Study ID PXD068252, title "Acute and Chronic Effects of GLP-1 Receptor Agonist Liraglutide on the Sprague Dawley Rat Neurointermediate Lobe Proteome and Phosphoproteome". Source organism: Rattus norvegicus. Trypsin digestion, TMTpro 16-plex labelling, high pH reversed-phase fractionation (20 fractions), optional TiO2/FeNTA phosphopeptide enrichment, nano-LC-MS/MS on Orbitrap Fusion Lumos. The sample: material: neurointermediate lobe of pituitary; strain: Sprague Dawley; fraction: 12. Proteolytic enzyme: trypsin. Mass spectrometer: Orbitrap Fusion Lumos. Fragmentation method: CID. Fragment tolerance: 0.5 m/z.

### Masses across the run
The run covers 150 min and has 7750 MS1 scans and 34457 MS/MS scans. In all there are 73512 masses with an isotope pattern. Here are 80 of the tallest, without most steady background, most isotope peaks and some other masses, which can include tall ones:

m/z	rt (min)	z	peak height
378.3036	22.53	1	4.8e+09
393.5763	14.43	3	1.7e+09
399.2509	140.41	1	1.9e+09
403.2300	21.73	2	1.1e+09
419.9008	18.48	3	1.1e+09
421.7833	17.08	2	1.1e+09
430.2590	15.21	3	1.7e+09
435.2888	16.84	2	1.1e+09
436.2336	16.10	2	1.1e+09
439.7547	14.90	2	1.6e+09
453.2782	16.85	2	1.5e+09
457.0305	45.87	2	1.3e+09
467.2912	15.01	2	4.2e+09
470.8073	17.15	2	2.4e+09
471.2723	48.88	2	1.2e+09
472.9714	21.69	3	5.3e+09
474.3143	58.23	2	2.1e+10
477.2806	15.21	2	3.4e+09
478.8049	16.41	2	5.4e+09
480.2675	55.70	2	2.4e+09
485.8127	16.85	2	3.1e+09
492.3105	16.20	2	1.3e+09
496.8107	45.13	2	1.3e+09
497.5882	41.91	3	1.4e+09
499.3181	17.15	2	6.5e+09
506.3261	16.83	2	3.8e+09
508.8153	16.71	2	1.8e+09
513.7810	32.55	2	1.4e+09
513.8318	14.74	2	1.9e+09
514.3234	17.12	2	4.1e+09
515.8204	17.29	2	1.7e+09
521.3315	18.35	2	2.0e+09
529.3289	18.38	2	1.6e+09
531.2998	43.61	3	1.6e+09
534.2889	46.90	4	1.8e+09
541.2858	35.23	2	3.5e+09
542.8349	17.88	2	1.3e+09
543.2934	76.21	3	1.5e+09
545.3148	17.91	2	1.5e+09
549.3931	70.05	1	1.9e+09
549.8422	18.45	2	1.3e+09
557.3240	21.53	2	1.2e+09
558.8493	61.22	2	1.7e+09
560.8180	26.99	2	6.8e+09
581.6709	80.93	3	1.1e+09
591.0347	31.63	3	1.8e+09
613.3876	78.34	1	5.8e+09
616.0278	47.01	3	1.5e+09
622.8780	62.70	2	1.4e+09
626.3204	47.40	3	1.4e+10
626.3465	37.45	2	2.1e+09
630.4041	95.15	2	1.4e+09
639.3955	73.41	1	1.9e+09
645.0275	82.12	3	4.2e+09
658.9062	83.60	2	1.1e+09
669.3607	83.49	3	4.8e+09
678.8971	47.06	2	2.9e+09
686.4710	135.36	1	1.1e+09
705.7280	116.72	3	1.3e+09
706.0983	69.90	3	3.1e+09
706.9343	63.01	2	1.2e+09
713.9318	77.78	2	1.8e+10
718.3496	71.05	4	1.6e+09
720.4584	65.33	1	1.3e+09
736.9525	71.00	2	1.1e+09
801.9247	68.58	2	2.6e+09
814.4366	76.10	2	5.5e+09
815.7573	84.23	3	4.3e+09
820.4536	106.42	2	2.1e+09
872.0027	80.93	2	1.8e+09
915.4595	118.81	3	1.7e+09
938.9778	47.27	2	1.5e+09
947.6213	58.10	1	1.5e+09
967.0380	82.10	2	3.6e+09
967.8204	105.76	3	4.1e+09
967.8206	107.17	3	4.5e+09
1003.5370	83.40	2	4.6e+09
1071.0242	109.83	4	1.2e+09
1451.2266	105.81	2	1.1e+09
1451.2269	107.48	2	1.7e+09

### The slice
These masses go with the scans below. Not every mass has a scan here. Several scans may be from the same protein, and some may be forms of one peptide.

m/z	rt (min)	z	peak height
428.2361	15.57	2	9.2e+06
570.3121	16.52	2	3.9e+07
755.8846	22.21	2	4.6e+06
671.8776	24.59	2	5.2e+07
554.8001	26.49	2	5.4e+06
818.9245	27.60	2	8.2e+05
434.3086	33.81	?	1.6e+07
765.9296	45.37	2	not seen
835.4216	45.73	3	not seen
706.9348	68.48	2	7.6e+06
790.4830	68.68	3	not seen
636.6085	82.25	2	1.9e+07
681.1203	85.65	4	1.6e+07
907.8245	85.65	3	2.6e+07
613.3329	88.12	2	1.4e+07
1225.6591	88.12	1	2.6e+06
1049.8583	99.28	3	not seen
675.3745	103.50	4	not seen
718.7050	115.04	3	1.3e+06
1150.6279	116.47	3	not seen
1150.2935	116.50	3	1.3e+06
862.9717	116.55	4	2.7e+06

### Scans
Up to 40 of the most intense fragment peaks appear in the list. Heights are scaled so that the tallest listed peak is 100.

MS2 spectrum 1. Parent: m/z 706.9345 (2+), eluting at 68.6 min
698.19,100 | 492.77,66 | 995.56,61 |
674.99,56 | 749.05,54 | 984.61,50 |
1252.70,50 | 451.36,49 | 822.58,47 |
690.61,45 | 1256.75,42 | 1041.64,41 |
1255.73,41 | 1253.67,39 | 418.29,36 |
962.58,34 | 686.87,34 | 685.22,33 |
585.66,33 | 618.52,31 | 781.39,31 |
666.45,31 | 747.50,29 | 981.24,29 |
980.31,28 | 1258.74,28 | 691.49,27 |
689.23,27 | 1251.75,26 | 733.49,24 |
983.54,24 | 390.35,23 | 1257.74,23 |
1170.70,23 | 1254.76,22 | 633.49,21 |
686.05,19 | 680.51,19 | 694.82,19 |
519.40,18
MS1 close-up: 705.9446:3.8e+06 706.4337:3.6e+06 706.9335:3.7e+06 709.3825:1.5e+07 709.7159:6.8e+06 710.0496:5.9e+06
Proposed peptides: {"(+304.21)-ITITNDK(+304.21)": 0.60}
From: Heat shock cognate 71 kDa protein (Hspa8, P63018) (or a close relative), if the peptide is right
Assigned peaks: 698.19 -> precursor-H2O++ | 995.56 -> y6 | 451.36 -> y1 | 418.29 -> b1 | 962.58 -> b6 | 781.39 -> y4 | 733.49 -> b4 | 390.35 -> a1 | 680.51 -> y3 | 519.40 -> b2

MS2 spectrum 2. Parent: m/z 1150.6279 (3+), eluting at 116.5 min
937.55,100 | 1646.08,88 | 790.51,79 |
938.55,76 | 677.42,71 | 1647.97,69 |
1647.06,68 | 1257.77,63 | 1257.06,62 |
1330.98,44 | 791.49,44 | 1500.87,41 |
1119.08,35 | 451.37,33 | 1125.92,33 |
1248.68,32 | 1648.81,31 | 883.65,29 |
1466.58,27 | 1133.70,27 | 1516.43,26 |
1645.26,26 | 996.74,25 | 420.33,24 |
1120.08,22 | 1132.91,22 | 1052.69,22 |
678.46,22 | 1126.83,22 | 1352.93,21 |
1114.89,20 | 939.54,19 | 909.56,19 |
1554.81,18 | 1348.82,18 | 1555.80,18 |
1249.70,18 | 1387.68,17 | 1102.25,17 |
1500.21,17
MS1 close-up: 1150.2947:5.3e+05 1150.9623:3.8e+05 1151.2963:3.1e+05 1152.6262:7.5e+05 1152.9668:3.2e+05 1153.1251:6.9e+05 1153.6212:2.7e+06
Proposed peptides: {"(+304.21)-DVSALFPDVVNC(+57.02)MQTDNLELK(+304.21)K(+304.21) isolated at M+1": 0.75, "(+304.21)-DVSALFPDVVN(+0.98)C(+57.02)MQTDNLELK(+304.21)K(+304.21)": 0.05}
A deamidated peptide is hard to tell from a heavier isotope of the unmodified one.
From: AP-1 complex subunit beta-1 (Ap1b1, P52303), if the peptide is right
Assigned peaks, taking the likeliest candidate: 937.55 -> b6 | 790.51 -> b5 | 938.55 -> b6 13C | 677.42 -> b4 | 1257.06 -> y16++ | 791.49 -> b5 13C | 451.37 -> y1 | 1125.92 -> y4 | 1248.68 -> b9 | 883.65 -> y2 | 996.74 -> y3 | 420.33 -> b1 | 678.46 -> b4 13C | 1126.83 -> y4 13C | 1352.93 -> y6 | 909.56 -> a6 | 1249.70 -> b9 13C | 1500.21 -> b21++

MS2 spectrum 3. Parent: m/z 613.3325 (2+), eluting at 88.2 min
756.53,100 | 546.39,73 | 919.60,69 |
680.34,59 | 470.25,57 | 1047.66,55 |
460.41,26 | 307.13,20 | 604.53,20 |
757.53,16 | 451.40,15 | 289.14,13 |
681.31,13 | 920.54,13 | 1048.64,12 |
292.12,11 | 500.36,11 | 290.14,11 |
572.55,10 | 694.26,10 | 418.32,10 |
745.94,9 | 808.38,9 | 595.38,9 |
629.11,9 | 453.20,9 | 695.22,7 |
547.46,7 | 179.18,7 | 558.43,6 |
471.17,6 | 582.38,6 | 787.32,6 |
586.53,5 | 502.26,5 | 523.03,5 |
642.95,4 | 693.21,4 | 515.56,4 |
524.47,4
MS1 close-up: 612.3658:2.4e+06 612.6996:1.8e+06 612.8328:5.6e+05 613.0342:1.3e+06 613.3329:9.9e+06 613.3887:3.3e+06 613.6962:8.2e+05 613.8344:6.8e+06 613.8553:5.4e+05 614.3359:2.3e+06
Proposed peptides: {"(+304.21)-LGAPIYQC(+57.02)": 0.99}
From: Glycoprotein hormones alpha chain (Cga, P11962)
Assigned peaks: 756.53 -> b5 | 546.39 -> b3 | 919.60 -> b6 | 680.34 -> y5 | 470.25 -> y3 | 1047.66 -> b7 | 307.13 -> y2 | 604.53 -> precursor-H2O++ | 757.53 -> b5 13C | 289.14 -> y2-H2O | 681.31 -> y5 13C | 920.54 -> b6 13C | 1048.64 -> b7 13C | 418.32 -> b1 | 808.38 -> y7 | 453.20 -> y3-NH3 | 547.46 -> b3 13C | 179.18 -> y1 | 471.17 -> y3 13C

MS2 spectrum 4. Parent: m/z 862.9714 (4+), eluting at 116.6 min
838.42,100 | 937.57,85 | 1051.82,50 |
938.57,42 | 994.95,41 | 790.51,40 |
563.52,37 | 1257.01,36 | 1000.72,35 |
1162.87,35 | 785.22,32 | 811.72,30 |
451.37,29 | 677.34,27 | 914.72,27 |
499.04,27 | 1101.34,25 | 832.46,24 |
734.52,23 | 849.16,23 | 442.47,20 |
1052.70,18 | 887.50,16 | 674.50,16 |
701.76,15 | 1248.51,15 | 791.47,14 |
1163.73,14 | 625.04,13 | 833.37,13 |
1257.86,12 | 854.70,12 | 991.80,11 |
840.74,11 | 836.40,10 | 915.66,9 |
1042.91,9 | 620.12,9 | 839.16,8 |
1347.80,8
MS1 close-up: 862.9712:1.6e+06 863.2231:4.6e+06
Proposed peptides: {"(+304.21)-DVSALFPDVVNC(+57.02)MQTDNLELK(+304.21)K(+304.21)": 0.99}
From: AP-1 complex subunit beta-1 (Ap1b1, P52303)
Assigned peaks: 838.42 -> y16+++ | 937.57 -> b6 | 1051.82 -> y12++ | 938.57 -> b6 13C | 994.95 -> y11++ | 790.51 -> b5 | 563.52 -> y4++ | 1257.01 -> y16++ | 1162.87 -> b18++ | 785.22 -> y8++ | 811.72 -> b12++ | 451.37 -> y1 | 677.34 -> b4 | 914.72 -> y10++ | 499.04 -> y3++ | 1101.34 -> y13++ | 734.52 -> y7++ or y13+++ | 849.16 -> y9++ | 442.47 -> y2++ | 887.50 -> y17+++ | 674.50 -> b10++ | 701.76 -> y12+++ | 1248.51 -> b9 or y16-NH3++ | 791.47 -> b5 13C | 625.04 -> b9++ | 991.80 -> b15++ | 620.12 -> y5++ | 1347.80 -> b10

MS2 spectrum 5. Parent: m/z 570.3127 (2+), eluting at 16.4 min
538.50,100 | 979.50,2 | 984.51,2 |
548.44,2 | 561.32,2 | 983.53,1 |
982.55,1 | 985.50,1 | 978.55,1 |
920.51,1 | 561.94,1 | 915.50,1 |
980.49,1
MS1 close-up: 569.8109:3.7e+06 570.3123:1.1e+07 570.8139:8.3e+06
Proposed peptides: {"(+304.21)-ATVM(+15.99)GNAR": 0.60}
From: Glycoprotein hormones alpha chain (Cga, P11962), if the peptide is right
Assigned peaks: no ion series assigned

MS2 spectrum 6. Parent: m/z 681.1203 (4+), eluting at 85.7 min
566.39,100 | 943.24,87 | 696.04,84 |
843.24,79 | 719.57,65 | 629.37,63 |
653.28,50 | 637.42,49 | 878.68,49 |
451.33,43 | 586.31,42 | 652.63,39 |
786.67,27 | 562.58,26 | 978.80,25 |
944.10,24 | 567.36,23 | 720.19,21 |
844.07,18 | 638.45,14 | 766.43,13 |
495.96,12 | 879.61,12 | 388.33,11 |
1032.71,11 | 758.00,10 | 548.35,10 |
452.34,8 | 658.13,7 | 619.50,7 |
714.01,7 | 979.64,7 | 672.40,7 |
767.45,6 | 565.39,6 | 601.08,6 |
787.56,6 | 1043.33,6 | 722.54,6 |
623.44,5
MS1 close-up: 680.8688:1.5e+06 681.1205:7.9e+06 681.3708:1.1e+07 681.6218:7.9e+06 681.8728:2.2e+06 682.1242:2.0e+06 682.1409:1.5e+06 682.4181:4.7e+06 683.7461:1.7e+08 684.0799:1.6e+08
Proposed peptides: {"(+304.21)-ELSAERPLNEQIAEAEADK(+304.21)": 0.99}
From: Secretogranin-3 (Scg3, P47868)
Assigned peaks: 566.39 -> y2 | 943.24 -> b14++ | 843.24 -> b12++ | 637.42 -> y3 | 878.68 -> b13++ | 451.33 -> y1 | 786.67 -> b11++ | 978.80 -> b15++ | 567.36 -> y2 13C | 638.45 -> y3 13C | 766.43 -> y4 | 495.96 -> b6++ | 548.35 -> y2-H2O | 452.34 -> y1 13C | 658.13 -> b9++ | 619.50 -> y3-H2O | 767.45 -> y4 13C | 601.08 -> b8++ | 1043.33 -> b16++ | 722.54 -> b10++

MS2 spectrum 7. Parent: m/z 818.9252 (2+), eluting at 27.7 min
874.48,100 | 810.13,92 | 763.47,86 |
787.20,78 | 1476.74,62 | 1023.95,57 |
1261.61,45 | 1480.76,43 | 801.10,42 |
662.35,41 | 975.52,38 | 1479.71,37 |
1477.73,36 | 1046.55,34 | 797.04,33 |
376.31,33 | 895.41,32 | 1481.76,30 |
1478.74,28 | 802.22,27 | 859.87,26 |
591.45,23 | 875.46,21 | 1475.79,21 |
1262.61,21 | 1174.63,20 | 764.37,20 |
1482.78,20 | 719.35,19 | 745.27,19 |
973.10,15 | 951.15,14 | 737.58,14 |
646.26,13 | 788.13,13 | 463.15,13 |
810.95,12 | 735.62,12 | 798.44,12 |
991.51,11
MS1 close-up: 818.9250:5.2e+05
Proposed peptides: {"(+304.21)-ASQATPMTQGQGR": 0.99}
From: Synapsin-1 (Syn1, P09951)
Assigned peaks: 874.48 -> y8 | 810.13 -> precursor-H2O++ | 763.47 -> b5 | 1261.61 -> y12 | 662.35 -> b4 | 975.52 -> y9 | 1046.55 -> y10 | 376.31 -> b1 | 591.45 -> b3 | 875.46 -> y8 13C | 1262.61 -> y12 13C | 1174.63 -> y11 | 764.37 -> b5 13C | 646.26 -> y6 | 463.15 -> b2 | 735.62 -> a5 | 991.51 -> b7

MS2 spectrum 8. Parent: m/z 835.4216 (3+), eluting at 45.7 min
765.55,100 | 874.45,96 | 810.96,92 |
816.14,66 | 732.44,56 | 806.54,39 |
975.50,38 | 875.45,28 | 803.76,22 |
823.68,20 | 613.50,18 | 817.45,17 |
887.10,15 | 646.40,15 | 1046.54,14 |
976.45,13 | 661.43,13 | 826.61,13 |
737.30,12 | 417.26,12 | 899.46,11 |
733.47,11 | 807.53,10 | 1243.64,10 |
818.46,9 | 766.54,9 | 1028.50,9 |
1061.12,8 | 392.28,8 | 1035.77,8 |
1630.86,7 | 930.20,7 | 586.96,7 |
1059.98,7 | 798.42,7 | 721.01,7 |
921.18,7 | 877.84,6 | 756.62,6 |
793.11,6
Relative to scan 7, the neutral mass is about 867.41 Da heavier. Shared peaks include that scan's y6, y8, y9 and y10. Shifted by that mass: that scan's b5 to 1630.86 (b14 here).
Proposed peptides: {"(+304.21)-SPTAAPQQSASQATPMTQGQGR": 0.90}
From: Synapsin-1 (Syn1, P09951)
Assigned peaks: 765.55 -> b13++ | 874.45 -> y8 | 816.14 -> b14++ | 732.44 -> b5 | 975.50 -> y9 | 875.45 -> y8 13C | 887.10 -> y17++ | 646.40 -> y6 | 1046.54 -> y10 | 976.45 -> y9 13C | 661.43 -> b4 | 417.26 -> y4 | 733.47 -> b5 13C | 1243.64 -> b10 or y12-H2O | 1028.50 -> y10-H2O | 392.28 -> b1 | 1035.77 -> b18-H2O++ | 1630.86 -> b14 | 930.20 -> b16++ | 586.96 -> b9++ | 721.01 -> b12-H2O++ | 921.18 -> b16-H2O++ | 877.84 -> y17-H2O++ | 756.62 -> b13-H2O++

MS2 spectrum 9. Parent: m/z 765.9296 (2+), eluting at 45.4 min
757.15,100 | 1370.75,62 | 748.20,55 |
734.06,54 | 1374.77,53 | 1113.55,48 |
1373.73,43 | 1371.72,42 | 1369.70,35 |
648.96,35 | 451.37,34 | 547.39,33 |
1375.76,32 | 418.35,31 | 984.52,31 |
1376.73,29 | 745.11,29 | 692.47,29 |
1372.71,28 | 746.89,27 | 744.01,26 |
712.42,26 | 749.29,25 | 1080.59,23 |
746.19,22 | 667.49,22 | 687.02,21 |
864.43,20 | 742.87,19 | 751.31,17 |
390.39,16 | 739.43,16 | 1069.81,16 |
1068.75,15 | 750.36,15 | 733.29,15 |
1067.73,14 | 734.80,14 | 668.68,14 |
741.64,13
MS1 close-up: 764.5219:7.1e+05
Proposed peptides: {"(+304.21)-IESETSEK(+304.21)": 0.95}
From: MLLT3, super elongation complex subunit (Mllt3, A0A8I5ZRB6)
Assigned peaks: 757.15 -> precursor-H2O++ | 1113.55 -> y7 | 451.37 -> y1 | 547.39 -> b2 | 418.35 -> b1 | 984.52 -> y6 | 1080.59 -> b7 | 667.49 -> y3 | 864.43 -> b5 | 390.39 -> a1

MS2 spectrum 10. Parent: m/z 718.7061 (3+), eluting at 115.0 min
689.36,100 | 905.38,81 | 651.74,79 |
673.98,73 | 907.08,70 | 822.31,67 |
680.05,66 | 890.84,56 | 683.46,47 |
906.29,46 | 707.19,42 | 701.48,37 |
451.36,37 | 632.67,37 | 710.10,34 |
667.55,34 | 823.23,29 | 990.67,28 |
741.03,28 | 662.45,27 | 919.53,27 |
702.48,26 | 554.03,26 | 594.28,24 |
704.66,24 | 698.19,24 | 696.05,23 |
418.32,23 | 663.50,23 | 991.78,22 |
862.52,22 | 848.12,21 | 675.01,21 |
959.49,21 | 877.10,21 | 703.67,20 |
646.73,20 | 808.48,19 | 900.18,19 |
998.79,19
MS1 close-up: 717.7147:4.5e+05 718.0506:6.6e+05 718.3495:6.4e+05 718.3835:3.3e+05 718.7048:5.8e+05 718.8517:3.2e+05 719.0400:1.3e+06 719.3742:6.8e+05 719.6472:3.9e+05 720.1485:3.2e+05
Proposed peptides: no peptide assigned

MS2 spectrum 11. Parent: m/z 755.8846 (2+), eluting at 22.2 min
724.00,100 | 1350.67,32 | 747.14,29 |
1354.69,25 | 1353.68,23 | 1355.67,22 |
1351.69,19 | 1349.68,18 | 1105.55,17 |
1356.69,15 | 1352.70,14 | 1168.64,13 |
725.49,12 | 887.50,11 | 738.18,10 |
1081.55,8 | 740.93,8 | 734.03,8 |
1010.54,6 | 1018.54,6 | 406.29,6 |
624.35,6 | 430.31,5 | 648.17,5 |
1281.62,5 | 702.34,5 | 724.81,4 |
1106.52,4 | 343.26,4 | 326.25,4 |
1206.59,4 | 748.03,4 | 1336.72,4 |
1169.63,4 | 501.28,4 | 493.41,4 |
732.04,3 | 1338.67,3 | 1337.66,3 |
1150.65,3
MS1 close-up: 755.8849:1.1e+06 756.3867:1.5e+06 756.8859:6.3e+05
Proposed peptides: {"(+304.21)-TSMGSNQASPAR": 0.99}
From: Protein Niban 1 (Niban1, Q9ESN0)
Assigned peaks: 747.14 -> precursor-H2O++ | 1105.55 -> y11 | 1168.64 -> b9 | 725.49 -> y7-H2O | 887.50 -> y9 | 1081.55 -> b8 | 1010.54 -> b7 | 1018.54 -> y10 | 406.29 -> b1 | 624.35 -> b3 | 430.31 -> y4 | 1106.52 -> y11 13C | 343.26 -> y3 | 326.25 -> y3-NH3 | 1336.72 -> b11 | 1169.63 -> b9 13C | 501.28 -> y5 | 493.41 -> b2 | 1337.66 -> b11 13C | 1150.65 -> b9-H2O

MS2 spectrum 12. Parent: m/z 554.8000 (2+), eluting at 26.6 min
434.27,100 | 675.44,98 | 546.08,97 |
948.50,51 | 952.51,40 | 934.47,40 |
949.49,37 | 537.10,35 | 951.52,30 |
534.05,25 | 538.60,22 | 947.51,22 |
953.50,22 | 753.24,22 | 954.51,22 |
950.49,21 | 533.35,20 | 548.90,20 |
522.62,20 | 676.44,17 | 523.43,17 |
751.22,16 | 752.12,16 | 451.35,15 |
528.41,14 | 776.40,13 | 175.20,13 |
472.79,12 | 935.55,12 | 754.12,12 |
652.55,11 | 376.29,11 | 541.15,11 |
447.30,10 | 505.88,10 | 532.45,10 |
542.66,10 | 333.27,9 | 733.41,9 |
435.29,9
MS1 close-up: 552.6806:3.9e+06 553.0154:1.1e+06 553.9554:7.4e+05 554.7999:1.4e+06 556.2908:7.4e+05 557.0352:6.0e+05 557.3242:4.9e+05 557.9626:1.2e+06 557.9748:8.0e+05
Proposed peptides: {"(+304.21)-AALDGSDR": 0.98}
From: Low-density lipoprotein receptor-related protein (Lrp6, A0A0G2K0H3)
Assigned peaks: 434.27 -> y4 | 675.44 -> b4 | 546.08 -> precursor-H2O++ | 934.47 -> b7 | 676.44 -> b4 13C | 175.20 -> y1 | 935.55 -> b7 13C | 376.29 -> b1 | 447.30 -> b2 | 532.45 -> a3 | 733.41 -> y7 | 435.29 -> y4 13C

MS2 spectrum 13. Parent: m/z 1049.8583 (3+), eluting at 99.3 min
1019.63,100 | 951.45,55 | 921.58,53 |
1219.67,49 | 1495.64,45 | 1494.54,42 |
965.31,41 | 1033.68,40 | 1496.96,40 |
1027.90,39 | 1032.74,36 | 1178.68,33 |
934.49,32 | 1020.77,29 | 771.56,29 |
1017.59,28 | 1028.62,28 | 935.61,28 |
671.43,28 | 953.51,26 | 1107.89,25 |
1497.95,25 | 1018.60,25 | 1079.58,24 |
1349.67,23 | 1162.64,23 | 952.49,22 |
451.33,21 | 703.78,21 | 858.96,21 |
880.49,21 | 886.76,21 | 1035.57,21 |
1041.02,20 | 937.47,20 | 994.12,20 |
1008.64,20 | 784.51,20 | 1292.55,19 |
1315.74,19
Proposed peptides: {"(+304.21)-C(+57.02)SSLQAPIMLLSGHEGEVYC(+57.02)C(+57.02)K(+304.21)": 0.90}
From: U5 small nuclear ribonucleoprotein 40 kDa protein (Snrnp40, D4A944)
Assigned peaks: 951.45 -> b6 | 1219.67 -> y7 | 965.31 -> b15++ | 1033.68 -> y5 | 934.49 -> y4 | 771.56 -> y3 | 1107.89 -> b18++ | 1162.64 -> y6 | 952.49 -> b6 13C | 451.33 -> y1 | 880.49 -> b5 | 1292.55 -> b9

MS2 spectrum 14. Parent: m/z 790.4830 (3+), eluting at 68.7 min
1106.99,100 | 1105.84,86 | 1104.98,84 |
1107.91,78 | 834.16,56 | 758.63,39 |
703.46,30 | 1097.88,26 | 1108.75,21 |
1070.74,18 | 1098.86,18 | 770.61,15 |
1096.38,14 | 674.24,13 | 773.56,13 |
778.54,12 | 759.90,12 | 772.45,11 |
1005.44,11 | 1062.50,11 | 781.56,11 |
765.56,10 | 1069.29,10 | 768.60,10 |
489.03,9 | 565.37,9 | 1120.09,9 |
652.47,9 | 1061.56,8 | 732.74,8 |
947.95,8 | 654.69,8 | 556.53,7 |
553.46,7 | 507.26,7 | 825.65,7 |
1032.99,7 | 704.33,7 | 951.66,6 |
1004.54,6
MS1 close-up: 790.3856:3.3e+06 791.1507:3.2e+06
Proposed peptides: {"(+304.21)-GILDK(+304.21)EEANAIK(+304.21)R": 0.99}
From: Secretogranin-3 (Scg3, P47868)
Assigned peaks: 1105.84 -> y7 | 834.16 -> y9++ | 703.46 -> b4 | 773.56 -> y4-H2O | 489.03 -> y6++ | 732.74 -> b12+++ or b8++ | 947.95 -> y11++ | 556.53 -> y9+++ | 553.46 -> y7++ | 704.33 -> b4 13C | 1004.54 -> y12++

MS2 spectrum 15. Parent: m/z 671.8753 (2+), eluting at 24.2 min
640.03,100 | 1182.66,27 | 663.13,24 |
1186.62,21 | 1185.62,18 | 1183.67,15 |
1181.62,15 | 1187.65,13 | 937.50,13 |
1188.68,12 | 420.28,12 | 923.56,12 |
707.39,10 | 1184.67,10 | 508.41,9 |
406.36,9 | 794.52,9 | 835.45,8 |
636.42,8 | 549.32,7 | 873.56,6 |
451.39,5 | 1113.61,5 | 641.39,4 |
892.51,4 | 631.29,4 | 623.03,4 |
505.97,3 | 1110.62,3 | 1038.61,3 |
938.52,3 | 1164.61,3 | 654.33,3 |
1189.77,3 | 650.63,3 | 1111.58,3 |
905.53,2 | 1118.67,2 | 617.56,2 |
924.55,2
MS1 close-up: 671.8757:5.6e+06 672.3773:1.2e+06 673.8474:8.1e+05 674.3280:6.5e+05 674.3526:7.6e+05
Proposed peptides: {"(+304.21)-DESAQGK(+304.21)": 0.99}
From: Transcription factor A, mitochondrial (Tfam, Q91ZW1)
Assigned peaks: 663.13 -> precursor-H2O++ | 420.28 -> b1 | 923.56 -> y6 | 707.39 -> b4 or y4 | 508.41 -> y2 | 794.52 -> y5 | 835.45 -> b5 | 636.42 -> y3 or b3 | 549.32 -> b2 | 451.39 -> y1 | 892.51 -> b6 | 905.53 -> y6-H2O | 924.55 -> y6 13C

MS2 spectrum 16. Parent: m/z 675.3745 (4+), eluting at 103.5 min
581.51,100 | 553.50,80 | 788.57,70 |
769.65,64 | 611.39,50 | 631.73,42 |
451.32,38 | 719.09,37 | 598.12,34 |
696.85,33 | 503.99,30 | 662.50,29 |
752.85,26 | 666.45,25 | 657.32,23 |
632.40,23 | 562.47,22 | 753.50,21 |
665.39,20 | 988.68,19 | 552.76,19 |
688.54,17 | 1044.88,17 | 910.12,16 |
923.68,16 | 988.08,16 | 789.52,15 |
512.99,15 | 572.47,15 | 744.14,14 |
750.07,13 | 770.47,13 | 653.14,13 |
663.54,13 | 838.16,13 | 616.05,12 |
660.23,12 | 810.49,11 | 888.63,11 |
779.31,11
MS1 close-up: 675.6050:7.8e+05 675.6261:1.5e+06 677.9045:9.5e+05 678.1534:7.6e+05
Proposed peptides: {"(+304.21)-LATYGITVAELTGDHQLC(+57.02)K(+304.21)": 0.99}
From: U5 small nuclear ribonucleoprotein 200 kDa helicase (Snrnp200, F1LNJ2)
Assigned peaks: 581.51 -> y7++ | 788.57 -> y11++ | 769.65 -> b12++ | 611.39 -> y2 | 451.32 -> y1 | 719.09 -> b11++ | 598.12 -> b9++ | 662.50 -> b10++ | 752.85 -> y10++ | 562.47 -> a3 or b8++ | 753.50 -> b4 | 688.54 -> y9++ | 1044.88 -> b17++ | 923.68 -> b6 | 988.08 -> b16++ | 838.16 -> y12++ | 810.49 -> b5 | 888.63 -> y13++

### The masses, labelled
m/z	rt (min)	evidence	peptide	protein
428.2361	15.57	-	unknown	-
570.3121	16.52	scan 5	(+304.21)-ATVM(+15.99)GNAR (uncertain)	Cga, if the peptide is right
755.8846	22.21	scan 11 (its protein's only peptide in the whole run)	(+304.21)-TSMGSNQASPAR	Niban1 (rests on one peptide)
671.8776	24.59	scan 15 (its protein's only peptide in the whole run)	(+304.21)-DESAQGK(+304.21)	Tfam (rests on one peptide)
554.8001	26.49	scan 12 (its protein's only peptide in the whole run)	(+304.21)-AALDGSDR	Lrp6 (rests on one peptide)
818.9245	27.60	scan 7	(+304.21)-ASQATPMTQGQGR	Syn1
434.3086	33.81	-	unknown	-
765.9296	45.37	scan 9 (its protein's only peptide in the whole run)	(+304.21)-IESETSEK(+304.21)	Mllt3 (rests on one peptide)
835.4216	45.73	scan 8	(+304.21)-SPTAAPQQSASQATPMTQGQGR	Syn1
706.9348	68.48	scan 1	(+304.21)-ITITNDK(+304.21) (uncertain)	Hspa8 (or a close relative), if the peptide is right
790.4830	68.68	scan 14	(+304.21)-GILDK(+304.21)EEANAIK(+304.21)R	Scg3
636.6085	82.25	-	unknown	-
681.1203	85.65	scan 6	(+304.21)-ELSAERPLNEQIAEAEADK(+304.21)	Scg3
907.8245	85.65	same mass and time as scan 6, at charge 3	(+304.21)-ELSAERPLNEQIAEAEADK(+304.21)	Scg3
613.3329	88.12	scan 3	(+304.21)-LGAPIYQC(+57.02)	Cga
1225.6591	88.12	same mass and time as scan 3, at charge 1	(+304.21)-LGAPIYQC(+57.02)	Cga
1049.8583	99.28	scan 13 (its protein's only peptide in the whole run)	(+304.21)-C(+57.02)SSLQAPIMLLSGHEGEVYC(+57.02)C(+57.02)K(+304.21)	Snrnp40 (rests on one peptide)
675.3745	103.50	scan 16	(+304.21)-LATYGITVAELTGDHQLC(+57.02)K(+304.21)	Snrnp200
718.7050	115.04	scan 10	unknown	-
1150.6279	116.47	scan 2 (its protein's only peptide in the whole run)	(+304.21)-DVSALFPDVVNC(+57.02)MQTDNLELK(+304.21)K(+304.21) isolated at M+1 (uncertain)	Ap1b1, if the peptide is right (rests on one peptide)
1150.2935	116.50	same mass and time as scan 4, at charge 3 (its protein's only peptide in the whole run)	(+304.21)-DVSALFPDVVNC(+57.02)MQTDNLELK(+304.21)K(+304.21)	Ap1b1 (rests on one peptide)
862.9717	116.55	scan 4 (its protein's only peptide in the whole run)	(+304.21)-DVSALFPDVVNC(+57.02)MQTDNLELK(+304.21)K(+304.21)	Ap1b1 (rests on one peptide)

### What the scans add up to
- Scans 6 and 14: 2 peptides of Secretogranin-3 (Scg3, P47868). These scans cover residues 38-56 and 454-466 of its 471 residues.
- Scans 7 and 8: 2 peptides of Synapsin-1 (Syn1, P09951). These scans cover residues 508-529 of its 704 residues.